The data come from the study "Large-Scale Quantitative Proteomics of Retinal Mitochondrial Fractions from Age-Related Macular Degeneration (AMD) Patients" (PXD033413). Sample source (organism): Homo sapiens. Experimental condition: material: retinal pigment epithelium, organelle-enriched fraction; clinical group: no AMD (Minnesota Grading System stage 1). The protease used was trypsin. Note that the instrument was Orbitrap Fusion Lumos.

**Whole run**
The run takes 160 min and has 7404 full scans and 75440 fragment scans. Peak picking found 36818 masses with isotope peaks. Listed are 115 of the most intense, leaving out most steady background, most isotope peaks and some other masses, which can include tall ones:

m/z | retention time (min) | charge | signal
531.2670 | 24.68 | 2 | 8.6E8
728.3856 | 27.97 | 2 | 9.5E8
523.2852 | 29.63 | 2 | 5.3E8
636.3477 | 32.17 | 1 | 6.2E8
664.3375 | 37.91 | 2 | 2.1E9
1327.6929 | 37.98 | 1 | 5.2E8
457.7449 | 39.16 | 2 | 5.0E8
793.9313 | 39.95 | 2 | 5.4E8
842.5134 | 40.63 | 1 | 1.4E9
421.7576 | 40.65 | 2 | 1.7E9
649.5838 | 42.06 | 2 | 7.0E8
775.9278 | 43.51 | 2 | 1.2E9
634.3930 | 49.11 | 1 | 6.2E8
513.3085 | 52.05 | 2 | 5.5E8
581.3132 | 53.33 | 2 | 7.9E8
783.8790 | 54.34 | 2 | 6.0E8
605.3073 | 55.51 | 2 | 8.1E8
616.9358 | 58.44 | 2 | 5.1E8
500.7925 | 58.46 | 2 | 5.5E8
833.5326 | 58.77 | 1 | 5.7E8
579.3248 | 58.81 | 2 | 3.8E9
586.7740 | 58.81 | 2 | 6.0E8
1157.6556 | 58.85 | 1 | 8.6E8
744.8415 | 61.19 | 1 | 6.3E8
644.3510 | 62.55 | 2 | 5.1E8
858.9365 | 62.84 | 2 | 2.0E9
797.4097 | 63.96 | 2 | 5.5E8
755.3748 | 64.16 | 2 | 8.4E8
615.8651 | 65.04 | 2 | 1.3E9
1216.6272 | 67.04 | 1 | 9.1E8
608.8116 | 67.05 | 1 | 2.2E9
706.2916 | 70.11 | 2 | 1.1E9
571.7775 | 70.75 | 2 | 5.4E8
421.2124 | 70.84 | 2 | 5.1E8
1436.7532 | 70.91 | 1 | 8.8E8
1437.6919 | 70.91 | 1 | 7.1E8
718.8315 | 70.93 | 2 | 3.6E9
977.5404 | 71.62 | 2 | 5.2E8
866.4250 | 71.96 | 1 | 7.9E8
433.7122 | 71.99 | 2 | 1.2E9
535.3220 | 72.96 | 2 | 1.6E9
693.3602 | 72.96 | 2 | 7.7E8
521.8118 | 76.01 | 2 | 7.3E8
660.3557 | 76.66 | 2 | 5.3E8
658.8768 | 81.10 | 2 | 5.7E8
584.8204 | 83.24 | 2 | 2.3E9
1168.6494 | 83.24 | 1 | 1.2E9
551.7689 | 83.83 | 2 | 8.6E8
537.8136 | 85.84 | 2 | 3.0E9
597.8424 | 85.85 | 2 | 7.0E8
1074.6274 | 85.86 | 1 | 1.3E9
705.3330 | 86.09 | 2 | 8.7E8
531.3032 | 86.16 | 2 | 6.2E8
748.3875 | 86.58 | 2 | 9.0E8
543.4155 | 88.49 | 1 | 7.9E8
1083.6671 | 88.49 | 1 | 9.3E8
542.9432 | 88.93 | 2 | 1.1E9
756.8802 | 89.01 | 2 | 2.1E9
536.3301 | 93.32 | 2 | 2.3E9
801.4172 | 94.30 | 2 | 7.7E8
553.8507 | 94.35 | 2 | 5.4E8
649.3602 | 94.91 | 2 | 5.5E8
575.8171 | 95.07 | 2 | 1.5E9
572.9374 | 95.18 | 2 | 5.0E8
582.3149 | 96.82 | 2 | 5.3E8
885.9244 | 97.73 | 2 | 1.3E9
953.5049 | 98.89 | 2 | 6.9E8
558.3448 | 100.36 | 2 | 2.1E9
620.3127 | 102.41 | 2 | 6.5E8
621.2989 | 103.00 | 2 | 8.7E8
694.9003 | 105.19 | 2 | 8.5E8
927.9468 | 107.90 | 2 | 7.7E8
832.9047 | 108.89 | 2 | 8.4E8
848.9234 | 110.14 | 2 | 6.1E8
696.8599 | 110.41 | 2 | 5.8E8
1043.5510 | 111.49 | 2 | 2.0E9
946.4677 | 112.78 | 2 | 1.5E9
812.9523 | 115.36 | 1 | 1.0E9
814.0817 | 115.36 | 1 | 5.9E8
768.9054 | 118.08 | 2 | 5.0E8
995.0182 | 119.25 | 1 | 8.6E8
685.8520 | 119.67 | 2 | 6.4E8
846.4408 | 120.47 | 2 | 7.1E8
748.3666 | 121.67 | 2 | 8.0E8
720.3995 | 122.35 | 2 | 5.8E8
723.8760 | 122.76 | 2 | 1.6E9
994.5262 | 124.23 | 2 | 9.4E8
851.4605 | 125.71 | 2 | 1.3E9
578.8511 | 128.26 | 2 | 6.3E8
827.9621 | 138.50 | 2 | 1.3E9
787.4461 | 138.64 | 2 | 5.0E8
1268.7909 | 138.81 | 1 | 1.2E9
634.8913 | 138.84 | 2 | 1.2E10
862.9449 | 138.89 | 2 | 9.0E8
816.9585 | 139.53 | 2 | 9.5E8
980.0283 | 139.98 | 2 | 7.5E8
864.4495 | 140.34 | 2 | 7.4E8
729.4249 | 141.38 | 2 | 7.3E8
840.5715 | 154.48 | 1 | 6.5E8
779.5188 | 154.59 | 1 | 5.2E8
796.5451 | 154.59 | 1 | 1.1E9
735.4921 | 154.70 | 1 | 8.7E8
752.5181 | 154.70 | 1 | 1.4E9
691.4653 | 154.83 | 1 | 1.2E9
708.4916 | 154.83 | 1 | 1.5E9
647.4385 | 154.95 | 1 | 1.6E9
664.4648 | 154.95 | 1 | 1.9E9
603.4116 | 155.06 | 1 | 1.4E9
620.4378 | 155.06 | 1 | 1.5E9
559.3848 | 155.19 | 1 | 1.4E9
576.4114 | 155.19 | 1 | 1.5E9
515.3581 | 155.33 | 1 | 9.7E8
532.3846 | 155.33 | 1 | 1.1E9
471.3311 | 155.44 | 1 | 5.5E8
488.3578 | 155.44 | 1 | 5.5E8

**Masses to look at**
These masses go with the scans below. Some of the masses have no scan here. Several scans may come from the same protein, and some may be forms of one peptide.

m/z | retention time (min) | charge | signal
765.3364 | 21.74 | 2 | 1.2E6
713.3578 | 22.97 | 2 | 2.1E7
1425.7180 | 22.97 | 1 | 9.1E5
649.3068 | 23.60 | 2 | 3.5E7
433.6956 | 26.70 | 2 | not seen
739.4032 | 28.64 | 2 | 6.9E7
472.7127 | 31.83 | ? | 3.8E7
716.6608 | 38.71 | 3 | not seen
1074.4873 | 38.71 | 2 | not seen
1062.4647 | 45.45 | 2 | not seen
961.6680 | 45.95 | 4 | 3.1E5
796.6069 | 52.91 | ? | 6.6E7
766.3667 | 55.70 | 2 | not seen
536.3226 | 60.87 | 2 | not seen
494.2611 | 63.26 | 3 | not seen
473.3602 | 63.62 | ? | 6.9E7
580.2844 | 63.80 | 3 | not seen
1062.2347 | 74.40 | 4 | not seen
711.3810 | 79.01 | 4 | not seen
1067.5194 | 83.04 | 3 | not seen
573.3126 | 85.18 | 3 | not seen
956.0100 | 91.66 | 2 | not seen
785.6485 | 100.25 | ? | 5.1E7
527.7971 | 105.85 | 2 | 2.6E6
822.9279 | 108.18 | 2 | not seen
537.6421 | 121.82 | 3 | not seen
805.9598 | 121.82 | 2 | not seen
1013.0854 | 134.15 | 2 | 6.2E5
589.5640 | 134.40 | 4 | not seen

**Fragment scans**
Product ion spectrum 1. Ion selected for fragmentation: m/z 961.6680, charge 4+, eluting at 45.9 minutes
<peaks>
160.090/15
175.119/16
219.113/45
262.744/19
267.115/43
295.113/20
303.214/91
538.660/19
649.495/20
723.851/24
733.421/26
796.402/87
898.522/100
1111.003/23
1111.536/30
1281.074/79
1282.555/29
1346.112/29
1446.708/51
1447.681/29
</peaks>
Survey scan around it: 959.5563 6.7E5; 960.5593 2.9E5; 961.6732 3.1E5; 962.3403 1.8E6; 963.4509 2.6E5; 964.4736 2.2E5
Best candidate: YMGTESQGSAAAEPEDDSFHWTPHTSVEPGHSDKR (confidence 60%) / something else (confidence 40%)
Source protein: Transport and Golgi organization protein 1 homolog (MIA3, Q5JRA6), if the peptide is right
Annotated peaks:
<peaks>
160.090/15 ?
175.119/16 y1
219.113/45 ?
262.744/19 ?
267.115/43 a2
295.113/20 b2
303.214/91 y2
538.660/19 ?
649.495/20 ?
723.851/24 y13^2
733.421/26 ?
796.402/87 y7
898.522/100 ?
1111.003/23 ?
1111.536/30 y10
1281.074/79 y22^2
1282.555/29 ?
1346.112/29 ?
1446.708/51 y13
1447.681/29 ?
</peaks>

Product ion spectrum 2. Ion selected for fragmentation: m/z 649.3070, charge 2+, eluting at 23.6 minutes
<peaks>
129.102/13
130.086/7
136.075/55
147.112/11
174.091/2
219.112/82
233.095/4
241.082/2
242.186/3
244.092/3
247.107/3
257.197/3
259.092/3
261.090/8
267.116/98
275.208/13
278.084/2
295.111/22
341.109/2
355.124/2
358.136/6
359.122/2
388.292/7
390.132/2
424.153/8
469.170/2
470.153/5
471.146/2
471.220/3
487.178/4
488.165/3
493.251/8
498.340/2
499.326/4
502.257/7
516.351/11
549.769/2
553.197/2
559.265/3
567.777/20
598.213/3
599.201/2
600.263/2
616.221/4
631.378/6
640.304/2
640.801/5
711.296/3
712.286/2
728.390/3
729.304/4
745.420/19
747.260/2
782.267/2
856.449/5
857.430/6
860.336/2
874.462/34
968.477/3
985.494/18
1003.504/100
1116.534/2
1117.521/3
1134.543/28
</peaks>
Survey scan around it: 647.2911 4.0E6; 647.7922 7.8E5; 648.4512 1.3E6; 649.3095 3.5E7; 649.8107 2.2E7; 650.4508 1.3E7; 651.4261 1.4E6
Best candidate: YMEENDQLKK (confidence 99%)
Source protein: B-cell receptor-associated protein 31 (BCAP31, P51572)
Annotated peaks:
<peaks>
129.102/13 y1-H2O
130.086/7 y1-NH3
136.075/55 imm(Y)
147.112/11 y1
174.091/2 ?
219.112/82 ?
233.095/4 int ME-CO
241.082/2 int EE-H2O
242.186/3 int LK
244.092/3 int EN
247.107/3 ?
257.197/3 y2-H2O
259.092/3 int EE
261.090/8 int ME
267.116/98 a2
275.208/13 y2
278.084/2 ?
295.111/22 b2
341.109/2 int END-H2O
355.124/2 ?
358.136/6 int NDQ
359.122/2 int END
388.292/7 y3
390.132/2 int MEE
424.153/8 b3
469.170/2 ?
470.153/5 ?
471.146/2 ?
471.220/3 int NDQL
487.178/4 int ENDQ
488.165/3 int EEND
493.251/8 y8-H2O^2
498.340/2 y4-H2O
499.326/4 y4-NH3
502.257/7 y8^2
516.351/11 y4
549.769/2 ?
553.197/2 b4
559.265/3 y9-NH3^2
567.777/20 y9^2
598.213/3 ?
599.201/2 ?
600.263/2 ?
616.221/4 ?
631.378/6 y5
640.304/2 p-H2O^2
640.801/5 p-NH3^2
711.296/3 ?
712.286/2 ?
728.390/3 y6-NH3
729.304/4 ?
745.420/19 y6
747.260/2 ?
782.267/2 b6
856.449/5 y7-H2O
857.430/6 y7-NH3
860.336/2 ?
874.462/34 y7
968.477/3 ?
985.494/18 y8-H2O
1003.504/100 y8
1116.534/2 y9-H2O
1117.521/3 y9-NH3
1134.543/28 y9
</peaks>

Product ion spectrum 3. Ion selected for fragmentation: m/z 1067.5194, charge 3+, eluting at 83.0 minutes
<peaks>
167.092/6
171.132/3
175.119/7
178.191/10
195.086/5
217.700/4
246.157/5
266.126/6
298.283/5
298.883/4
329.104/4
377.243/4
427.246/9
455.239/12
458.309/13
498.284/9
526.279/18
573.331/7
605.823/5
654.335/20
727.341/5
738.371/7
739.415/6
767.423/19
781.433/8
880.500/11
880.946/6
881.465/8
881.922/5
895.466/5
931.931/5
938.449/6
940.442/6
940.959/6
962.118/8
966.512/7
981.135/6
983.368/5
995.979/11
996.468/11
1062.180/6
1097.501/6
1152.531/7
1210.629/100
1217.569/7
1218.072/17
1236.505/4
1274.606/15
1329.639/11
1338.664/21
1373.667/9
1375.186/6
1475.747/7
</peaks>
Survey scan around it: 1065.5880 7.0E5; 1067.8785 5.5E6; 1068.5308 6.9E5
Best candidate: LFGHAQLIQSDDDIGDHQPFANAHDVLAR (confidence 99%)
Source protein: Transmembrane protein 9B (TMEM9B, Q9NQ34)
Annotated peaks:
<peaks>
167.092/6 int GH-CO
171.132/3 ?
175.119/7 y1
178.191/10 ?
195.086/5 int GH
217.700/4 ?
246.157/5 y2
266.126/6 int HQ
298.283/5 ?
298.883/4 ?
329.104/4 ?
377.243/4 ?
427.246/9 a4
455.239/12 b4
458.309/13 y4
498.284/9 a5
526.279/18 b5
573.331/7 y5
605.823/5 b11^2
654.335/20 b6
727.341/5 ?
738.371/7 y13^2
739.415/6 ?
767.423/19 b7
781.433/8 y7
880.500/11 b8
880.946/6 y16^2
881.465/8 ?
881.922/5 ?
895.466/5 y8
931.931/5 b17^2
938.449/6 y17^2
940.442/6 ?
940.959/6 ?
962.118/8 ?
966.512/7 y9
981.135/6 ?
983.368/5 ?
995.979/11 b18^2
996.468/11 ?
1062.180/6 ?
1097.501/6 ?
1152.531/7 y21-NH3^2
1210.629/100 b11
1217.569/7 y22^2
1218.072/17 y22^2 13C
1236.505/4 ?
1274.606/15 ?
1329.639/11 y24-NH3^2
1338.664/21 ?
1373.667/9 y25^2
1375.186/6 ?
1475.747/7 y13
</peaks>

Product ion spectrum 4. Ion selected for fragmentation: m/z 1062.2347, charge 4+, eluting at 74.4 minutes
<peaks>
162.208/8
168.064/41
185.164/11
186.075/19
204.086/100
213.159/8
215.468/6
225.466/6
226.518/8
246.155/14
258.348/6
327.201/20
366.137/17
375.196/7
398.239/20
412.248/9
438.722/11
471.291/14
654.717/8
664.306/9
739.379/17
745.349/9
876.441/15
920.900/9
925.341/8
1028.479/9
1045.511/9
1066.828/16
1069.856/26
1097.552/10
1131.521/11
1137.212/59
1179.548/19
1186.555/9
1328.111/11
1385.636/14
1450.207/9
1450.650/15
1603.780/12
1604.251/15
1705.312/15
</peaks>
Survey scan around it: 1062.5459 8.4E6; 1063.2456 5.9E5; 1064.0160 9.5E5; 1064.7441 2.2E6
Best candidate: VLNAIEDNGLKNSTFTYFTSDHGGHLEAR, glycosylated (about 1038 Da of glycan, composition uncertain), taking the precursor as the M+1 isotope peak (confidence 90%)
Source protein: Arylsulfatase D (ARSD, P51689)
Annotated peaks:
<peaks>
162.208/8 ?
168.064/41 oxonium HexNAc-2H2O
185.164/11 a2
186.075/19 oxonium HexNAc-H2O
204.086/100 oxonium HexNAc
213.159/8 b2
215.468/6 ?
225.466/6 ?
226.518/8 ?
246.155/14 y2
258.348/6 ?
327.201/20 b3
366.137/17 oxonium HexHexNAc
375.196/7 y3
398.239/20 b4
412.248/9 ?
438.722/11 y8^2
471.291/14 ?
654.717/8 ?
664.306/9 ?
739.379/17 y7
745.349/9 y13^2
876.441/15 y8
920.900/9 ?
925.341/8 ?
1028.479/9 ?
1045.511/9 ?
1066.828/16 ?
1069.856/26 ?
1097.552/10 ?
1131.521/11 ?
1137.212/59 Y1^3
1179.548/19 y11
1186.555/9 ?
1328.111/11 ?
1385.636/14 ?
1450.207/9 ?
1450.650/15 ?
1603.780/12 Y0^2
1604.251/15 ?
1705.312/15 Y1^2
</peaks>

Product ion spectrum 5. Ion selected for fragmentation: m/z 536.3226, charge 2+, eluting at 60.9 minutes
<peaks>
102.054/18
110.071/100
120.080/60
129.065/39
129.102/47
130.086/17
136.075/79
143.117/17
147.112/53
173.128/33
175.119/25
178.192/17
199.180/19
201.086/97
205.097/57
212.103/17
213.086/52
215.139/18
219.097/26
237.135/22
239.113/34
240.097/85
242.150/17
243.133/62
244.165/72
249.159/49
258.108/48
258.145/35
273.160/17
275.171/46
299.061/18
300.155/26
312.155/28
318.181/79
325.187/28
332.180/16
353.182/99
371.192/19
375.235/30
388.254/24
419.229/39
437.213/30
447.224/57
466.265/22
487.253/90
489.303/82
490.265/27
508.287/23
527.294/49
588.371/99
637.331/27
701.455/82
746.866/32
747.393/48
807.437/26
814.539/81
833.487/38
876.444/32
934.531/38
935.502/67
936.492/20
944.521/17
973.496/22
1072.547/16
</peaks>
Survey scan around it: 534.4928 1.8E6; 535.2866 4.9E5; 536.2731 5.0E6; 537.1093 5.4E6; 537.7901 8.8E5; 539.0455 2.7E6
Best candidate: EQLLVTIQK (confidence 99%)
Source protein: Transient receptor potential cation channel subfamily M member 1 (TRPM1, Q7Z4N2)
Annotated peaks:
<peaks>
102.054/18 a1
110.071/100 ?
120.080/60 ?
129.065/39 ?
129.102/47 y1-H2O
130.086/17 y1-NH3
136.075/79 ?
143.117/17 ?
147.112/53 y1
173.128/33 ?
175.119/25 ?
178.192/17 ?
199.180/19 ?
201.086/97 ?
205.097/57 ?
212.103/17 ?
213.086/52 ?
215.139/18 ?
219.097/26 ?
237.135/22 ?
239.113/34 ?
240.097/85 b2-H2O
242.150/17 ?
243.133/62 ?
244.165/72 ?
249.159/49 ?
258.108/48 b2
258.145/35 y2-NH3
273.160/17 ?
275.171/46 y2
299.061/18 ?
300.155/26 ?
312.155/28 ?
318.181/79 ?
325.187/28 ?
332.180/16 ?
353.182/99 b3-H2O
371.192/19 b3
375.235/30 ?
388.254/24 y3
419.229/39 ?
437.213/30 ?
447.224/57 ?
466.265/22 b4-H2O
487.253/90 ?
489.303/82 y4
490.265/27 ?
508.287/23 ?
527.294/49 ?
588.371/99 y5
637.331/27 ?
701.455/82 y6
746.866/32 ?
747.393/48 ?
807.437/26 ?
814.539/81 y7
833.487/38 ?
876.444/32 ?
934.531/38 ?
935.502/67 ?
936.492/20 ?
944.521/17 ?
973.496/22 ?
1072.547/16 ?
</peaks>

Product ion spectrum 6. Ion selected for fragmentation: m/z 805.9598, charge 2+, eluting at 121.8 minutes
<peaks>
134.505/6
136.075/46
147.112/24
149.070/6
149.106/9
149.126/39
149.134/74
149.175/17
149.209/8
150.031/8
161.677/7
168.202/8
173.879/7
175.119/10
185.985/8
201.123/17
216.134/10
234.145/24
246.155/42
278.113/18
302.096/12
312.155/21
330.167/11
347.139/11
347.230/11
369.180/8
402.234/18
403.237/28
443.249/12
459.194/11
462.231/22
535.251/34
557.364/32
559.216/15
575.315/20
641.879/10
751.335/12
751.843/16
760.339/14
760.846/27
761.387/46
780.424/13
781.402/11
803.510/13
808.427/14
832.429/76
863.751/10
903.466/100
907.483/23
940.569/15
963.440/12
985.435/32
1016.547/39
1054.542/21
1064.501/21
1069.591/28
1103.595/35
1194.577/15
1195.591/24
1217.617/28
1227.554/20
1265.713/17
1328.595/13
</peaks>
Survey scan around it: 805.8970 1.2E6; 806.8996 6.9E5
Best candidate: LSELVEHVFPLLSK (confidence 99%)
Source protein: Phosphatidate phosphatase LPIN2 (LPIN2, Q92539)
Annotated peaks:
<peaks>
134.505/6 ?
136.075/46 ?
147.112/24 y1
149.070/6 ?
149.106/9 ?
149.126/39 ?
149.134/74 ?
149.175/17 ?
149.209/8 ?
150.031/8 ?
161.677/7 ?
168.202/8 ?
173.879/7 ?
175.119/10 ?
185.985/8 ?
201.123/17 b2
216.134/10 y2-H2O
234.145/24 y2
246.155/42 ?
278.113/18 ?
302.096/12 ?
312.155/21 b3-H2O
330.167/11 b3
347.139/11 ?
347.230/11 y3
369.180/8 ?
402.234/18 ?
403.237/28 ?
443.249/12 b4
459.194/11 ?
462.231/22 ?
535.251/34 ?
557.364/32 y5
559.216/15 ?
575.315/20 ?
641.879/10 ?
751.335/12 ?
751.843/16 ?
760.339/14 ?
760.846/27 ?
761.387/46 ?
780.424/13 a7
781.402/11 ?
803.510/13 y7
808.427/14 b7
832.429/76 ?
863.751/10 ?
903.466/100 ?
907.483/23 b8
940.569/15 y8
963.440/12 ?
985.435/32 ?
1016.547/39 ?
1054.542/21 b9
1064.501/21 ?
1069.591/28 y9
1103.595/35 ?
1194.577/15 ?
1195.591/24 ?
1217.617/28 ?
1227.554/20 ?
1265.713/17 ?
1328.595/13 ?
</peaks>
Looks chimeric with: ETYNSLAAWLTDAR, 2+, precursor 805.89. Ions: y1 175.119; y2 246.155; y4 462.231; y5 575.315; y6 761.387; y7 832.429; y8 903.466; y9 1016.547; y11 1217.617

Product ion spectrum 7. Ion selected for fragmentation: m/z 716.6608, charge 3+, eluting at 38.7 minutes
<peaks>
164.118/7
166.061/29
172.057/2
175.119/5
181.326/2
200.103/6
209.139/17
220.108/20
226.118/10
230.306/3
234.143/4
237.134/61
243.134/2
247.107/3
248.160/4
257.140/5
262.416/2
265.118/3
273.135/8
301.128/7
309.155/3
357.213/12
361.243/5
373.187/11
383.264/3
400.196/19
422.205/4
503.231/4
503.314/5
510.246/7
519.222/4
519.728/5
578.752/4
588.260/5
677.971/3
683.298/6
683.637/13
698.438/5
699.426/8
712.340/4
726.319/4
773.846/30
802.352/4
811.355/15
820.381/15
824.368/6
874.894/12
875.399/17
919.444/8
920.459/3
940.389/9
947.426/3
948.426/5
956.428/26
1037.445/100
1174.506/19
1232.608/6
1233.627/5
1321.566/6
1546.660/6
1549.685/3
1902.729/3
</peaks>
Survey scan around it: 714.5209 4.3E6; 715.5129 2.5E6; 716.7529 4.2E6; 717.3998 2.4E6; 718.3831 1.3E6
Best candidate: VHYTTPQFHPEGAGAC(cam)YGR (confidence 99%)
Source protein: Arylsulfatase D (ARSD, P51689)
Annotated peaks:
<peaks>
164.118/7 ?
166.061/29 ?
172.057/2 ?
175.119/5 y1
181.326/2 ?
200.103/6 int AGA
209.139/17 a2
220.108/20 ?
226.118/10 int PQ
230.306/3 ?
234.143/4 ?
237.134/61 b2
243.134/2 ?
247.107/3 int YT-H2O
248.160/4 ?
257.140/5 ?
262.416/2 ?
265.118/3 int YT
273.135/8 int HY-CO
301.128/7 int HY
309.155/3 ?
357.213/12 ?
361.243/5 ?
373.187/11 int PQF
383.264/3 ?
400.196/19 b3
422.205/4 ?
503.231/4 ?
503.314/5 ?
510.246/7 int PQFH
519.222/4 y10^2
519.728/5 y10^2 13C
578.752/4 y11-H2O^2
588.260/5 ?
677.971/3 ?
683.298/6 y6
683.637/13 y18^3
698.438/5 ?
699.426/8 ?
712.340/4 ?
726.319/4 ?
773.846/30 y14^2
802.352/4 ?
811.355/15 y8
820.381/15 ?
824.368/6 y15^2
874.894/12 y16^2
875.399/17 y16^2 13C
919.444/8 ?
920.459/3 ?
940.389/9 y9
947.426/3 y17-H2O^2
948.426/5 ?
956.428/26 y17^2
1037.445/100 y10
1174.506/19 y11
1232.608/6 ?
1233.627/5 ?
1321.566/6 y12
1546.660/6 y14
1549.685/3 ?
1902.729/3 ?
</peaks>

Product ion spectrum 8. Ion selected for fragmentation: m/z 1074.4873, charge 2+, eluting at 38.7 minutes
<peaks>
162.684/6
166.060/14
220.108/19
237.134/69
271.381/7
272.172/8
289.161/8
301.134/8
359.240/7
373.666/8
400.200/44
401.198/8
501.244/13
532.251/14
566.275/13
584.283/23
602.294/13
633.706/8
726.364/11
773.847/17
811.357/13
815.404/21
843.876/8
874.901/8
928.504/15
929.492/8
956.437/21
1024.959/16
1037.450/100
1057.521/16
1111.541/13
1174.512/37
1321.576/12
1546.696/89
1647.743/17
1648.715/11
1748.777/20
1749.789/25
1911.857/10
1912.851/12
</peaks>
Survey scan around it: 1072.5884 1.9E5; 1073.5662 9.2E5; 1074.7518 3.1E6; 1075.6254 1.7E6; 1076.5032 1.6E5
Same neutral mass as scan 7, at another charge and at about the same time. The peaks in common include that scan's b3, y8, y10, y11, y12, y14^2, y16^2 and y17^2.
Best candidate: VHYTTPQFHPEGAGAC(cam)YGR (confidence 99%)
Source protein: Arylsulfatase D (ARSD, P51689)
Annotated peaks:
<peaks>
162.684/6 ?
166.060/14 ?
220.108/19 ?
237.134/69 b2
271.381/7 ?
272.172/8 ?
289.161/8 ?
301.134/8 ?
359.240/7 ?
373.666/8 ?
400.200/44 b3
401.198/8 ?
501.244/13 b4
532.251/14 ?
566.275/13 ?
584.283/23 b5-H2O
602.294/13 b5
633.706/8 ?
726.364/11 ?
773.847/17 y14^2
811.357/13 y8
815.404/21 ?
843.876/8 ?
874.901/8 y16^2
928.504/15 ?
929.492/8 ?
956.437/21 y17^2
1024.959/16 y18^2
1037.450/100 y10
1057.521/16 ?
1111.541/13 b9
1174.512/37 y11
1321.576/12 y12
1546.696/89 y14
1647.743/17 y15
1648.715/11 ?
1748.777/20 y16
1749.789/25 y16 13C
1911.857/10 y17
1912.851/12 y17 13C
</peaks>

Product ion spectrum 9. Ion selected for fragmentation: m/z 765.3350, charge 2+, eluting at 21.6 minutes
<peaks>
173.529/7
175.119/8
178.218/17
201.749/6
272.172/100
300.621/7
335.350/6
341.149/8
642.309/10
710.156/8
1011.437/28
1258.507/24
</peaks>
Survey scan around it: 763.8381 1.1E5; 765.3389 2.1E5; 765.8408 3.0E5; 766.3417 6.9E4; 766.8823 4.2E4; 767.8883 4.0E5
Best candidate: MSAFDMSHGFFPR (confidence 60%) / something else (confidence 40%)
Source protein: Zinc finger protein 562 (ZNF562, Q6V9R5), if the peptide is right
Annotated peaks:
<peaks>
173.529/7 ?
175.119/8 y1
178.218/17 ?
201.749/6 ?
272.172/100 y2
300.621/7 ?
335.350/6 ?
341.149/8 ?
642.309/10 ?
710.156/8 ?
1011.437/28 ?
1258.507/24 b11
</peaks>

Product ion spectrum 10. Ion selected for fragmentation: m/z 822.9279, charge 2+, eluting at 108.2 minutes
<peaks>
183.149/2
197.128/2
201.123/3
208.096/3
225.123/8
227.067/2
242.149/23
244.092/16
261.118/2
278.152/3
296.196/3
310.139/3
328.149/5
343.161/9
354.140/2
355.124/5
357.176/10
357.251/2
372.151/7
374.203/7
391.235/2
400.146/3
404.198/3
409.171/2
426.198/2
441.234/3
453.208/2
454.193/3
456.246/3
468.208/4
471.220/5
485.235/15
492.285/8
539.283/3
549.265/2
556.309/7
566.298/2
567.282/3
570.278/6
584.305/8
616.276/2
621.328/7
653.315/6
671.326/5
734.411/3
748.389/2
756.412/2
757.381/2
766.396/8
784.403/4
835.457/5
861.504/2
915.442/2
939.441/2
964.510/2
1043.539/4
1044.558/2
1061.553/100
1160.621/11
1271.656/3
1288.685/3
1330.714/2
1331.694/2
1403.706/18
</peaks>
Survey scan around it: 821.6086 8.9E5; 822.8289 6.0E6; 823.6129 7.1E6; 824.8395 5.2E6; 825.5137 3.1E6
Best candidate: LQDQVPETIETLMK (confidence 99%)
Source protein: Phospholipid-transporting ATPase IA (ATP8A1, Q9Y2Q0)
Annotated peaks:
<peaks>
183.149/2 ?
197.128/2 int VP
201.123/3 ?
208.096/3 ?
225.123/8 b2-NH3
227.067/2 ?
242.149/23 b2
244.092/16 int QD
261.118/2 ?
278.152/3 y2
296.196/3 ?
310.139/3 int PET-H2O
328.149/5 int PET
343.161/9 int DQV
354.140/2 ?
355.124/5 ?
357.176/10 b3
357.251/2 ?
372.151/7 int QDQ
374.203/7 ?
391.235/2 y3
400.146/3 ?
404.198/3 ?
409.171/2 ?
426.198/2 ?
441.234/3 int PETI
453.208/2 ?
454.193/3 ?
456.246/3 ?
468.208/4 b4-NH3
471.220/5 int QDQV
485.235/15 b4
492.285/8 y4
539.283/3 ?
549.265/2 ?
556.309/7 a5
566.298/2 b5-H2O
567.282/3 b5-NH3
570.278/6 int PETIE
584.305/8 b5
616.276/2 ?
621.328/7 y5
653.315/6 ?
671.326/5 int PETIET
734.411/3 y6
748.389/2 ?
756.412/2 ?
757.381/2 y13-H2O^2
766.396/8 y13^2
784.403/4 ?
835.457/5 y7
861.504/2 ?
915.442/2 ?
939.441/2 ?
964.510/2 y8
1043.539/4 y9-H2O
1044.558/2 ?
1061.553/100 y9
1160.621/11 y10
1271.656/3 y11-NH3
1288.685/3 y11
1330.714/2 ?
1331.694/2 ?
1403.706/18 y12
</peaks>

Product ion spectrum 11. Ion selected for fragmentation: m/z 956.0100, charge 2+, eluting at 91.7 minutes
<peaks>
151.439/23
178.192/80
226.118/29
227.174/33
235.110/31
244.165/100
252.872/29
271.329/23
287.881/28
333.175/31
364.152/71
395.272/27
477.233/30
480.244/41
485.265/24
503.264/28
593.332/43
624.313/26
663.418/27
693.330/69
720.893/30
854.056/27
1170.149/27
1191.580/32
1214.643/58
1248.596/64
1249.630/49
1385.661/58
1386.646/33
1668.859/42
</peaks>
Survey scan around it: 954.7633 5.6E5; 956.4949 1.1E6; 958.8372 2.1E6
Best candidate: LLISVHGGLQNFEMQPK (confidence 90%)
Source protein: Transient receptor potential cation channel subfamily M member 1 (TRPM1, Q7Z4N2)
Annotated peaks:
<peaks>
151.439/23 ?
178.192/80 ?
226.118/29 ?
227.174/33 b2
235.110/31 ?
244.165/100 y2
252.872/29 ?
271.329/23 ?
287.881/28 ?
333.175/31 ?
364.152/71 ?
395.272/27 ?
477.233/30 ?
480.244/41 ?
485.265/24 ?
503.264/28 y4
593.332/43 ?
624.313/26 ?
663.418/27 b6
693.330/69 y12^2
720.893/30 ?
854.056/27 ?
1170.149/27 ?
1191.580/32 y10
1214.643/58 ?
1248.596/64 y11
1249.630/49 ?
1385.661/58 y12
1386.646/33 ?
1668.859/42 ?
</peaks>

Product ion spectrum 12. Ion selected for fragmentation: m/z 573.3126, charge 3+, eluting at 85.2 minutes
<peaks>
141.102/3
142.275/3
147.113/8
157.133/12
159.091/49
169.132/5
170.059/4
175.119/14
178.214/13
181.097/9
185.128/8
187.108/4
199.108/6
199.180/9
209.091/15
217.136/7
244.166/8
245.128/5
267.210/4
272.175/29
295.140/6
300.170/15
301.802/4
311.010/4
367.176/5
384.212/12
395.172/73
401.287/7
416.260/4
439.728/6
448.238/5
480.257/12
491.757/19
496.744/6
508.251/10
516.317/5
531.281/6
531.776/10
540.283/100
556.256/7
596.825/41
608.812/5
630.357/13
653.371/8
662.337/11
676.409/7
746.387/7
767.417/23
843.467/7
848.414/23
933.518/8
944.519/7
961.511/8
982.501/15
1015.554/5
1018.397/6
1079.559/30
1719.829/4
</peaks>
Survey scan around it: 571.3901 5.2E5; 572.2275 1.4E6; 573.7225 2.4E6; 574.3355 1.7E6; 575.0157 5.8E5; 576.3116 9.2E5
Best candidate: KPMPGKPNTQNPPRR (confidence 50%) / something else (confidence 50%)
Source protein: Transport and Golgi organization protein 1 homolog (MIA3, Q5JRA6), if the peptide is right
Annotated peaks:
<peaks>
141.102/3 ?
142.275/3 ?
147.113/8 ?
157.133/12 ?
159.091/49 ?
169.132/5 ?
170.059/4 ?
175.119/14 y1
178.214/13 ?
181.097/9 ?
185.128/8 ?
187.108/4 ?
199.108/6 ?
199.180/9 ?
209.091/15 ?
217.136/7 ?
244.166/8 ?
245.128/5 ?
267.210/4 ?
272.175/29 ?
295.140/6 ?
300.170/15 ?
301.802/4 ?
311.010/4 ?
367.176/5 ?
384.212/12 y6^2
395.172/73 ?
401.287/7 ?
416.260/4 ?
439.728/6 ?
448.238/5 ?
480.257/12 ?
491.757/19 y8^2
496.744/6 ?
508.251/10 ?
516.317/5 ?
531.281/6 b10-H2O^2
531.776/10 b10-NH3^2
540.283/100 b10^2
556.256/7 ?
596.825/41 ?
608.812/5 ?
630.357/13 ?
653.371/8 ?
662.337/11 ?
676.409/7 ?
746.387/7 ?
767.417/23 y6
843.467/7 ?
848.414/23 ?
933.518/8 ?
944.519/7 ?
961.511/8 ?
982.501/15 y8
1015.554/5 ?
1018.397/6 ?
1079.559/30 b10
1719.829/4 ?
</peaks>

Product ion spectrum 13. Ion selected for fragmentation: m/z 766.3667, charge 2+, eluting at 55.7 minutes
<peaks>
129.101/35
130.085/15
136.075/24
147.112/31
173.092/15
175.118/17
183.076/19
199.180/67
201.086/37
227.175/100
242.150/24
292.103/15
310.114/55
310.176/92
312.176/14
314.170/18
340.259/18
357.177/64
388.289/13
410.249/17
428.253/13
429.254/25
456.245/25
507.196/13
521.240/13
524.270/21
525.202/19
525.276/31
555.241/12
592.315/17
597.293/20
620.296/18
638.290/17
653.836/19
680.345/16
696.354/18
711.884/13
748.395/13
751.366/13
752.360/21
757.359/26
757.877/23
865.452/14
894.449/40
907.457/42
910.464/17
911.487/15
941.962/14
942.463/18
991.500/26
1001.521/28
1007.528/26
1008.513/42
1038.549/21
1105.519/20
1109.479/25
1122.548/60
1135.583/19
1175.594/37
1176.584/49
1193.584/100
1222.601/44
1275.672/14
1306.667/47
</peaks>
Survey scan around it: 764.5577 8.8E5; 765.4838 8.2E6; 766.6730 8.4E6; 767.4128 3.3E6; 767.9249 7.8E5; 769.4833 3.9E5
Best candidate: DGHSQLGGWNGIYK (confidence 99%)
Source protein: Arylsulfatase D (ARSD, P51689)
Annotated peaks:
<peaks>
129.101/35 y1-H2O
130.085/15 y1-NH3
136.075/24 imm(Y)
147.112/31 y1
173.092/15 ?
175.118/17 ?
183.076/19 ?
199.180/67 ?
201.086/37 ?
227.175/100 ?
242.150/24 ?
292.103/15 b3-H2O
310.114/55 b3
310.176/92 y2
312.176/14 ?
314.170/18 ?
340.259/18 ?
357.177/64 ?
388.289/13 ?
410.249/17 ?
428.253/13 ?
429.254/25 ?
456.245/25 ?
507.196/13 b5-H2O
521.240/13 ?
524.270/21 ?
525.202/19 b5
525.276/31 ?
555.241/12 b11^2
592.315/17 ?
597.293/20 ?
620.296/18 ?
638.290/17 b6
653.836/19 ?
680.345/16 y12^2
696.354/18 ?
711.884/13 ?
748.395/13 ?
751.366/13 ?
752.360/21 ?
757.359/26 p-H2O^2
757.877/23 ?
865.452/14 ?
894.449/40 y8
907.457/42 ?
910.464/17 ?
911.487/15 ?
941.962/14 ?
942.463/18 ?
991.500/26 ?
1001.521/28 ?
1007.528/26 y9
1008.513/42 ?
1038.549/21 ?
1105.519/20 ?
1109.479/25 b11
1122.548/60 ?
1135.583/19 y10
1175.594/37 ?
1176.584/49 ?
1193.584/100 ?
1222.601/44 y11
1275.672/14 ?
1306.667/47 ?
</peaks>

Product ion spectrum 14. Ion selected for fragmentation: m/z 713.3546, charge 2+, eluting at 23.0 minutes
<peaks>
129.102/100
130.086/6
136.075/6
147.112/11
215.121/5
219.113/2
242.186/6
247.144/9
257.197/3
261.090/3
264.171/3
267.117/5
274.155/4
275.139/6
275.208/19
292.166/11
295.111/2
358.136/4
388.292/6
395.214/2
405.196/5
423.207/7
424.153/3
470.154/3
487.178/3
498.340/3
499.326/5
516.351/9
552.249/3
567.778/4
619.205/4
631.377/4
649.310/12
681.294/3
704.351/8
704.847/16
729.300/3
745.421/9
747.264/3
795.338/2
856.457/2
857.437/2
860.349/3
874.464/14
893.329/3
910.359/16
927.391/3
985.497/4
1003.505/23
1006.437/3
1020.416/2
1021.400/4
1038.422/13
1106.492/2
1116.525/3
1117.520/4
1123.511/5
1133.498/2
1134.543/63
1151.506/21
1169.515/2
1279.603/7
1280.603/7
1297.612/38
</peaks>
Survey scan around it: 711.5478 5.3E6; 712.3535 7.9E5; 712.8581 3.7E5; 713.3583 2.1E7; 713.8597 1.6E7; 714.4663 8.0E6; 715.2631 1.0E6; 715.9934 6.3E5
Against scan 2, the neutral mass is about 128.10 Da heavier. Recurring here: that scan's y3, y4, y5, y6, y7, y8, y9 and y9^2. Moved by the same mass: scan 2's b2 to 423.207 (b3 here), b3 to 552.249 (b4 here), b4 to 681.294 (b5 here), b6 to 910.359 (b7 here).
Best candidate: KYMEENDQLKK (confidence 99%)
Source protein: B-cell receptor-associated protein 31 (BCAP31, P51572)
Annotated peaks:
<peaks>
129.102/100 y1-H2O
130.086/6 y1-NH3
136.075/6 imm(Y)
147.112/11 y1
215.121/5 ?
219.113/2 ?
242.186/6 int LK
247.144/9 ?
257.197/3 y2-H2O
261.090/3 int ME
264.171/3 a2
267.117/5 int YM-CO
274.155/4 b2-H2O
275.139/6 b2-NH3
275.208/19 y2
292.166/11 b2
295.111/2 int YM
358.136/4 int NDQ
388.292/6 y3
395.214/2 a3
405.196/5 b3-H2O
423.207/7 b3
424.153/3 int YME
470.154/3 ?
487.178/3 int ENDQ
498.340/3 y4-H2O
499.326/5 y4-NH3
516.351/9 y4
552.249/3 b4
567.778/4 y9^2
619.205/4 ?
631.377/4 y5
649.310/12 y10^2
681.294/3 b5
704.351/8 p-H2O^2
704.847/16 p-NH3^2
729.300/3 ?
745.421/9 y6
747.264/3 ?
795.338/2 b6
856.457/2 y7-H2O
857.437/2 y7-NH3
860.349/3 ?
874.464/14 y7
893.329/3 b7-NH3
910.359/16 b7
927.391/3 ?
985.497/4 y8-H2O
1003.505/23 y8
1006.437/3 ?
1020.416/2 b8-H2O
1021.400/4 b8-NH3
1038.422/13 b8
1106.492/2 ?
1116.525/3 ?
1117.520/4 y9-NH3
1123.511/5 a9
1133.498/2 b9-H2O
1134.543/63 y9
1151.506/21 b9
1169.515/2 ?
1279.603/7 b10
1280.603/7 b10 13C
1297.612/38 y10
</peaks>

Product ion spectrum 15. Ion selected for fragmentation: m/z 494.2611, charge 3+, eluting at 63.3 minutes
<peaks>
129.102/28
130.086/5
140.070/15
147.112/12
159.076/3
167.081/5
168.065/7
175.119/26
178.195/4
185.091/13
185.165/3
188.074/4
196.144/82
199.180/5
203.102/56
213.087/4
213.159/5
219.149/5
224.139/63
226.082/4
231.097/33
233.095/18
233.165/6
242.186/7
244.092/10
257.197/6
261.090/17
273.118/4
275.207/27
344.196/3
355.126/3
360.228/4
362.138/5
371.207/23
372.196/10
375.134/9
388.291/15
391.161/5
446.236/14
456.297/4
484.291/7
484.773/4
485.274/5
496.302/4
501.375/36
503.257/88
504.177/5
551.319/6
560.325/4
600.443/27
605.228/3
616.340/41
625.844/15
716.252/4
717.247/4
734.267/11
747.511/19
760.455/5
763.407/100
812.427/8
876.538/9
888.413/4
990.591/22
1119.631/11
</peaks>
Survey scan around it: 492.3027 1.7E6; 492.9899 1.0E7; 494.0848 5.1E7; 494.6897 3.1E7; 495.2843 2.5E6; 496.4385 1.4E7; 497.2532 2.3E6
Best candidate: TEMENEFVLIKK (confidence 99%)
Source protein: Keratin, type II cytoskeletal 8 (KRT8, P05787) (or a close relative)
Annotated peaks:
<peaks>
129.102/28 y1-H2O
130.086/5 y1-NH3
140.070/15 ?
147.112/12 y1
159.076/3 ?
167.081/5 ?
168.065/7 ?
175.119/26 ?
178.195/4 ?
185.091/13 ?
185.165/3 ?
188.074/4 ?
196.144/82 ?
199.180/5 ?
203.102/56 a2
213.087/4 b2-H2O
213.159/5 ?
219.149/5 ?
224.139/63 ?
226.082/4 ?
231.097/33 b2
233.095/18 ?
233.165/6 ?
242.186/7 ?
244.092/10 ?
257.197/6 y2-H2O
261.090/17 ?
273.118/4 ?
275.207/27 y2
344.196/3 ?
355.126/3 ?
360.228/4 int FVL
362.138/5 b3
371.207/23 ?
372.196/10 ?
375.134/9 int MEN
388.291/15 y3
391.161/5 int NEF
446.236/14 ?
456.297/4 ?
484.291/7 ?
484.773/4 ?
485.274/5 ?
496.302/4 ?
501.375/36 y4
503.257/88 ?
504.177/5 int EMEN
551.319/6 y9-H2O^2
560.325/4 y9^2
600.443/27 y5
605.228/3 b5
616.340/41 ?
625.844/15 y10^2
716.252/4 b6-H2O
717.247/4 ?
734.267/11 b6
747.511/19 y6
760.455/5 ?
763.407/100 ?
812.427/8 ?
876.538/9 ?
888.413/4 ?
990.591/22 y8
1119.631/11 y9
</peaks>

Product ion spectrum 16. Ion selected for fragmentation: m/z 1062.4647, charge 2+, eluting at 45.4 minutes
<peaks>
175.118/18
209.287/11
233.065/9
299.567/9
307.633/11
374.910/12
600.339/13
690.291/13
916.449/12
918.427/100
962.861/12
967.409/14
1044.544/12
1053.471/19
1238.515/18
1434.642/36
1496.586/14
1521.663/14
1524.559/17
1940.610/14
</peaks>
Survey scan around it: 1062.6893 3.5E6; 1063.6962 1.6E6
Best candidate: (ac)-MDSGTRPVGSC(cam)C(cam)SSPAGLSR (confidence 90%)
Source protein: GTP-binding protein Rit1 (RIT1, Q92963)
Annotated peaks:
<peaks>
175.118/18 y1
209.287/11 ?
233.065/9 ?
299.567/9 ?
307.633/11 ?
374.910/12 ?
600.339/13 y6
690.291/13 b6
916.449/12 ?
918.427/100 y18^2
962.861/12 ?
967.409/14 y19-NH3^2
1044.544/12 ?
1053.471/19 p-H2O^2
1238.515/18 y12
1434.642/36 y14
1496.586/14 a14
1521.663/14 ?
1524.559/17 b14
1940.610/14 ?
</peaks>

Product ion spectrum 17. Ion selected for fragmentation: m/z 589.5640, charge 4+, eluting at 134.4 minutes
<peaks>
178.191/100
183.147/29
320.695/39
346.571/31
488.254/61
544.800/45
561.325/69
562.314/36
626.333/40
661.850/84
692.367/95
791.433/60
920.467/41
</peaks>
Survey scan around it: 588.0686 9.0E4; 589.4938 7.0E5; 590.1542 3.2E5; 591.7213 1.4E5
Best candidate: VNDKNPHVALYALEVMESVVK (confidence 90%)
Source protein: Hepatocyte growth factor-regulated tyrosine kinase substrate (HGS, O14964)
Annotated peaks:
<peaks>
178.191/100 ?
183.147/29 ?
320.695/39 ?
346.571/31 ?
488.254/61 b9^2
544.800/45 b10^2
561.325/69 y5
562.314/36 ?
626.333/40 b11^2
661.850/84 b12^2
692.367/95 y6
791.433/60 y7
920.467/41 y8
</peaks>

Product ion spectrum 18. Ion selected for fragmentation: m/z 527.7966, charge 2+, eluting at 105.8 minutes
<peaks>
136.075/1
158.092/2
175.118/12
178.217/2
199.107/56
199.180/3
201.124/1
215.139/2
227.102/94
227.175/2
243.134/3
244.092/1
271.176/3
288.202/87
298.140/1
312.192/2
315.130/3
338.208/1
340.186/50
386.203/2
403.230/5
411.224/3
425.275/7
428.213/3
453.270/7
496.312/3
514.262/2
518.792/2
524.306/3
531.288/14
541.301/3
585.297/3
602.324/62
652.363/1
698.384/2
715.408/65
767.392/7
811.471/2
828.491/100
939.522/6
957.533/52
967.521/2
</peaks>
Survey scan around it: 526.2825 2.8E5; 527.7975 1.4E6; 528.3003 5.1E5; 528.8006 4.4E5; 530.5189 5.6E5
Best candidate: PELLAQDIR (confidence 99%)
Source protein: Epoxide hydrolase 1 (EPHX1, P07099)
Annotated peaks:
<peaks>
136.075/1 ?
158.092/2 y1-NH3
175.118/12 y1
178.217/2 ?
199.107/56 a2
199.180/3 int LL-CO
201.124/1 ?
215.139/2 int EL-CO
227.102/94 b2
227.175/2 int LL
243.134/3 int EL
244.092/1 int QD
271.176/3 y2-NH3
288.202/87 y2
298.140/1 ?
312.192/2 a3
315.130/3 int AQD
338.208/1 ?
340.186/50 b3
386.203/2 y3-NH3
403.230/5 y3
411.224/3 ?
425.275/7 a4
428.213/3 int LAQD
453.270/7 b4
496.312/3 a5
514.262/2 y4-NH3
518.792/2 p-H2O^2
524.306/3 b5
531.288/14 y4
541.301/3 ?
585.297/3 y5-NH3
602.324/62 y5
652.363/1 b6
698.384/2 y6-NH3
715.408/65 y6
767.392/7 b7
811.471/2 y7-NH3
828.491/100 y7
939.522/6 y8-H2O
957.533/52 y8
967.521/2 ?
</peaks>

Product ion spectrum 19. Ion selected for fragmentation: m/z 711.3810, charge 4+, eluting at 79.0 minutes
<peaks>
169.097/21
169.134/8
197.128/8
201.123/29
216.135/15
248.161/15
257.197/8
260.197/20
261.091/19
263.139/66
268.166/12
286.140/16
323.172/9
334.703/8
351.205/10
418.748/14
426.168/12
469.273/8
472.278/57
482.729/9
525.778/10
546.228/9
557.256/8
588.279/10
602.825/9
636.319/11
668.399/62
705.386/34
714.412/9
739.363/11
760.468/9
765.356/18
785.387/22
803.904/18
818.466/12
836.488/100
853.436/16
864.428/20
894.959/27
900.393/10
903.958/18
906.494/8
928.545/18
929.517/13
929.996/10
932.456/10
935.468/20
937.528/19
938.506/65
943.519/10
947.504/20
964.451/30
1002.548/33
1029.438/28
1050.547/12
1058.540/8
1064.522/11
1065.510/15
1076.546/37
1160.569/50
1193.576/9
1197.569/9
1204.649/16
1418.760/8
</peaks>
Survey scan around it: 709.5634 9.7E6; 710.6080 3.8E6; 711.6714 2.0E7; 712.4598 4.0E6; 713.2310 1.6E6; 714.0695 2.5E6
Best candidate: AESKPEEEEPAKLPAVTVTPAPVPDIK (confidence 90%)
Source protein: Sodium/potassium/calcium exchanger 1 (SLC24A1, O60721)
Annotated peaks:
<peaks>
169.097/21 ?
169.134/8 ?
197.128/8 ?
201.123/29 ?
216.135/15 ?
248.161/15 ?
257.197/8 ?
260.197/20 y2
261.091/19 ?
263.139/66 ?
268.166/12 int PAV
286.140/16 ?
323.172/9 ?
334.703/8 y6^2
351.205/10 ?
418.748/14 y8^2
426.168/12 ?
469.273/8 y9^2
472.278/57 y4
482.729/9 ?
525.778/10 ?
546.228/9 ?
557.256/8 ?
588.279/10 ?
602.825/9 ?
636.319/11 ?
668.399/62 y6
705.386/34 ?
714.412/9 ?
739.363/11 ?
760.468/9 ?
765.356/18 ?
785.387/22 ?
803.904/18 b15^2
818.466/12 ?
836.488/100 y8
853.436/16 b16^2
864.428/20 ?
894.959/27 b17-H2O^2
900.393/10 b8
903.958/18 b17^2
906.494/8 ?
928.545/18 ?
929.517/13 ?
929.996/10 ?
932.456/10 ?
935.468/20 ?
937.528/19 y9
938.506/65 ?
943.519/10 ?
947.504/20 ?
964.451/30 ?
1002.548/33 ?
1029.438/28 b9
1050.547/12 ?
1058.540/8 ?
1064.522/11 ?
1065.510/15 ?
1076.546/37 ?
1160.569/50 ?
1193.576/9 ?
1197.569/9 ?
1204.649/16 ?
1418.760/8 ?
</peaks>

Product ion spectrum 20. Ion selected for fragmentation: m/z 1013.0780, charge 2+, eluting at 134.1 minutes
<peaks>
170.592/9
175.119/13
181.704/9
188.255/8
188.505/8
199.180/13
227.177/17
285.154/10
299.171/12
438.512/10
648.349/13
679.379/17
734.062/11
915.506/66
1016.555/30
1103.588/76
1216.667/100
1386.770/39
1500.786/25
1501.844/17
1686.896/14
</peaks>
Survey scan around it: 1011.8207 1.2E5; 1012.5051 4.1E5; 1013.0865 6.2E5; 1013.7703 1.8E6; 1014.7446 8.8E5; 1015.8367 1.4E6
Best candidate: LIIGQNGILSTPAVSC(cam)IIR (confidence 90%)
Source protein: Phosphoglucomutase-like protein 5 (PGM5, Q15124)
Annotated peaks:
<peaks>
170.592/9 ?
175.119/13 y1
181.704/9 ?
188.255/8 ?
188.505/8 ?
199.180/13 a2
227.177/17 b2
285.154/10 int NGI
299.171/12 int IGQ
438.512/10 ?
648.349/13 y5
679.379/17 b7-NH3
734.062/11 ?
915.506/66 y8
1016.555/30 y9
1103.588/76 y10
1216.667/100 y11
1386.770/39 y13
1500.786/25 ?
1501.844/17 ?
1686.896/14 ?
</peaks>

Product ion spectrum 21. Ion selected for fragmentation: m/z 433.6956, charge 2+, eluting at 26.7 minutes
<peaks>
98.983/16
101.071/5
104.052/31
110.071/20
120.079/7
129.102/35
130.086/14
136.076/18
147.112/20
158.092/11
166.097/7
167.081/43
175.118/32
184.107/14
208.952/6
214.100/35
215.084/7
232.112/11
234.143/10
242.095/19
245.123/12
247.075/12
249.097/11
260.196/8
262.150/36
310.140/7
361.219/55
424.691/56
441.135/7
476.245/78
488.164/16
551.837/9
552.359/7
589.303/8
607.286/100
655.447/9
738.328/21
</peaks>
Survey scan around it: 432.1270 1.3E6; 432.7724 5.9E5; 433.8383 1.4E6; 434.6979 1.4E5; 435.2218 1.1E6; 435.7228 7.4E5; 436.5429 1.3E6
Best candidate: QMMDVSR (confidence 99%)
Source protein: Transport and Golgi organization protein 1 homolog (MIA3, Q5JRA6)
Annotated peaks:
<peaks>
98.983/16 ?
101.071/5 a1
104.052/31 imm(M)
110.071/20 ?
120.079/7 ?
129.102/35 ?
130.086/14 ?
136.076/18 ?
147.112/20 ?
158.092/11 y1-NH3
166.097/7 ?
167.081/43 ?
175.118/32 y1
184.107/14 ?
208.952/6 ?
214.100/35 ?
215.084/7 ?
232.112/11 a2
234.143/10 ?
242.095/19 b2-H2O
245.123/12 y2-NH3
247.075/12 int MD
249.097/11 ?
260.196/8 ?
262.150/36 y2
310.140/7 ?
361.219/55 y3
424.691/56 p-H2O^2
441.135/7 ?
476.245/78 y4
488.164/16 b4-H2O
551.837/9 ?
552.359/7 ?
589.303/8 ?
607.286/100 y5
655.447/9 ?
738.328/21 y6
</peaks>

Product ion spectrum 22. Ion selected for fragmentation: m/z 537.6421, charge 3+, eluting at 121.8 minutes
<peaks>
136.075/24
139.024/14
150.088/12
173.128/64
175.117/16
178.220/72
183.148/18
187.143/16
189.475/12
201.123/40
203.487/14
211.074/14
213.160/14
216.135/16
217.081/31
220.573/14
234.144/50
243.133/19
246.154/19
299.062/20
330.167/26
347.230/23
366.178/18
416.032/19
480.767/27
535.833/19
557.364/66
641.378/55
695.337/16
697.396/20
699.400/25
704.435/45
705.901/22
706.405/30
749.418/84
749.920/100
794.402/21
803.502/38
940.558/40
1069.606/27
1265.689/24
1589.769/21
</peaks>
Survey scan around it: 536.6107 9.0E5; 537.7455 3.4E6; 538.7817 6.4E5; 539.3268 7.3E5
Same neutral mass as scan 6, at another charge and at about the same time. Shared peaks include that scan's b2, b3, y2, y3, y5, y7, y8 and y9.
Best candidate: LSELVEHVFPLLSK (confidence 99%)
Source protein: Phosphatidate phosphatase LPIN2 (LPIN2, Q92539)
Annotated peaks:
<peaks>
136.075/24 ?
139.024/14 ?
150.088/12 ?
173.128/64 a2
175.117/16 ?
178.220/72 ?
183.148/18 ?
187.143/16 ?
189.475/12 ?
201.123/40 b2
203.487/14 ?
211.074/14 ?
213.160/14 int LV
216.135/16 y2-H2O
217.081/31 int SE
220.573/14 ?
234.144/50 y2
243.133/19 int EL
246.154/19 ?
299.062/20 ?
330.167/26 b3
347.230/23 y3
366.178/18 int VEH
416.032/19 ?
480.767/27 ?
535.833/19 ?
557.364/66 y5
641.378/55 y11^2
695.337/16 ?
697.396/20 y12-NH3^2
699.400/25 ?
704.435/45 y6
705.901/22 y12^2
706.405/30 y12^2 13C
749.418/84 y13^2
749.920/100 y13^2 13C
794.402/21 ?
803.502/38 y7
940.558/40 y8
1069.606/27 y9
1265.689/24 ?
1589.769/21 ?
</peaks>

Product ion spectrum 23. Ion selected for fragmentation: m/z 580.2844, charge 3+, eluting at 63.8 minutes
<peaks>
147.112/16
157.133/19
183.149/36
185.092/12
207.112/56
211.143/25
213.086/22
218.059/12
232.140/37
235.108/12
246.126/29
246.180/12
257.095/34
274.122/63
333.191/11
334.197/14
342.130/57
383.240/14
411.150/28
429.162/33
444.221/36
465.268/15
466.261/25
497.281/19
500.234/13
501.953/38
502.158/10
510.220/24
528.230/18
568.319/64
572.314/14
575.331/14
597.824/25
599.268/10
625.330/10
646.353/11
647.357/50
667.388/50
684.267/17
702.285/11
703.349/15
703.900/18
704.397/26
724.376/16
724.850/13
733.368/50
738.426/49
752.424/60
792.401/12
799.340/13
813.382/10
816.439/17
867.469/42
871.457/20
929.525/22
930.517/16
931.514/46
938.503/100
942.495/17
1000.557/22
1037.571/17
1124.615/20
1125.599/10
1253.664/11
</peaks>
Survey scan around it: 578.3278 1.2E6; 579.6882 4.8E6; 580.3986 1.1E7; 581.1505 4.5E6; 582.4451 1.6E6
Best candidate: IC(cam)PDESVAEAVANHVK (confidence 99%)
Source protein: Interphotoreceptor matrix proteoglycan 2 (IMPG2, Q9BZV3)
Annotated peaks:
<peaks>
147.112/16 y1
157.133/19 ?
183.149/36 ?
185.092/12 ?
207.112/56 ?
211.143/25 ?
213.086/22 ?
218.059/12 ?
232.140/37 ?
235.108/12 ?
246.126/29 a2
246.180/12 y2
257.095/34 ?
274.122/63 b2
333.191/11 ?
334.197/14 y6^2
342.130/57 int PDE
383.240/14 y3
411.150/28 ?
429.162/33 int PDES
444.221/36 ?
465.268/15 ?
466.261/25 ?
497.281/19 y4
500.234/13 ?
501.953/38 ?
502.158/10 int C(cam)PDE
510.220/24 ?
528.230/18 int PDESV
568.319/64 y5
572.314/14 ?
575.331/14 ?
597.824/25 ?
599.268/10 int PDESVA
625.330/10 ?
646.353/11 ?
647.357/50 ?
667.388/50 y6
684.267/17 b6-H2O
702.285/11 ?
703.349/15 ?
703.900/18 ?
704.397/26 ?
724.376/16 ?
724.850/13 y14-NH3^2
733.368/50 y14^2
738.426/49 y7
752.424/60 ?
792.401/12 ?
799.340/13 ?
813.382/10 y15^2
816.439/17 ?
867.469/42 y8
871.457/20 ?
929.525/22 ?
930.517/16 ?
931.514/46 ?
938.503/100 y9
942.495/17 ?
1000.557/22 ?
1037.571/17 y10
1124.615/20 y11
1125.599/10 ?
1253.664/11 ?
</peaks>
Looks chimeric with: AYPLVGHALLMKPDGR, 3+, precursor 579.99. Ions: y2 232.140; b2 235.108; y4 444.221; y5 572.314; y7 816.439; y8 929.525; y9 1000.557

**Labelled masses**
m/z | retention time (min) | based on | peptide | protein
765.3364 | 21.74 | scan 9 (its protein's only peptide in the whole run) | MSAFDMSHGFFPR (uncertain) | ZNF562, if the peptide is right (rests on one peptide)
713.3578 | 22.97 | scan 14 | KYMEENDQLKK | BCAP31
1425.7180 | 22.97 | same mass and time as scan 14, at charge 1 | KYMEENDQLKK | BCAP31
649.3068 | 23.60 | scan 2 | YMEENDQLKK | BCAP31
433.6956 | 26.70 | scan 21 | QMMDVSR | MIA3
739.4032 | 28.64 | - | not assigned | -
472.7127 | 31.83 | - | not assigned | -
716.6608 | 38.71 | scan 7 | VHYTTPQFHPEGAGAC(cam)YGR | ARSD
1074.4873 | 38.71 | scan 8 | VHYTTPQFHPEGAGAC(cam)YGR | ARSD
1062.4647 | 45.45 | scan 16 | (ac)-MDSGTRPVGSC(cam)C(cam)SSPAGLSR | RIT1
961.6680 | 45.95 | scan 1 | YMGTESQGSAAAEPEDDSFHWTPHTSVEPGHSDKR (uncertain) | MIA3, if the peptide is right
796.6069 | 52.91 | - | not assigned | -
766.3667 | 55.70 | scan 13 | DGHSQLGGWNGIYK | ARSD
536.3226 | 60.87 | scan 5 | EQLLVTIQK | TRPM1
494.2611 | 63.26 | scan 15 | TEMENEFVLIKK | KRT8 (or a close relative)
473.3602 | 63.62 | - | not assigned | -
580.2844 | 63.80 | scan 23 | IC(cam)PDESVAEAVANHVK | IMPG2
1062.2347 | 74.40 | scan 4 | VLNAIEDNGLKNSTFTYFTSDHGGHLEAR, glycosylated (about 1038 Da of glycan, composition uncertain), taking the precursor as the M+1 isotope peak | ARSD
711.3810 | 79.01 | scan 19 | AESKPEEEEPAKLPAVTVTPAPVPDIK | SLC24A1
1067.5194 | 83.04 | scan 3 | LFGHAQLIQSDDDIGDHQPFANAHDVLAR | TMEM9B
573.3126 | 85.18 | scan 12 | KPMPGKPNTQNPPRR (only a guess) | MIA3, if the peptide is right
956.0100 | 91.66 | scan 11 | LLISVHGGLQNFEMQPK | TRPM1
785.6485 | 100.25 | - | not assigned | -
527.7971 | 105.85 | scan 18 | PELLAQDIR | EPHX1
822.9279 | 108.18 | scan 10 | LQDQVPETIETLMK | ATP8A1
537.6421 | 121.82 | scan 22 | LSELVEHVFPLLSK | LPIN2
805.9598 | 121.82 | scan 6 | LSELVEHVFPLLSK | LPIN2
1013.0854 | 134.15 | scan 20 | LIIGQNGILSTPAVSC(cam)IIR | PGM5
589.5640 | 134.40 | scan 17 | VNDKNPHVALYALEVMESVVK | HGS

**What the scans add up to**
- Scans 2 and 14: 2 peptides of B-cell receptor-associated protein 31 (BCAP31, P51572). These scans cover residues 149-159 of its 246 residues.
- Scans 4, 7, 8 and 13: 3 peptides of Arylsulfatase D (ARSD, P51689). These scans cover residues 336-378 and 480-498 of its 593 residues.
- Scans 5 and 11: 2 peptides of Transient receptor potential cation channel subfamily M member 1 (TRPM1, Q7Z4N2). These scans cover residues 99-115 and 308-316 of its 1603 residues.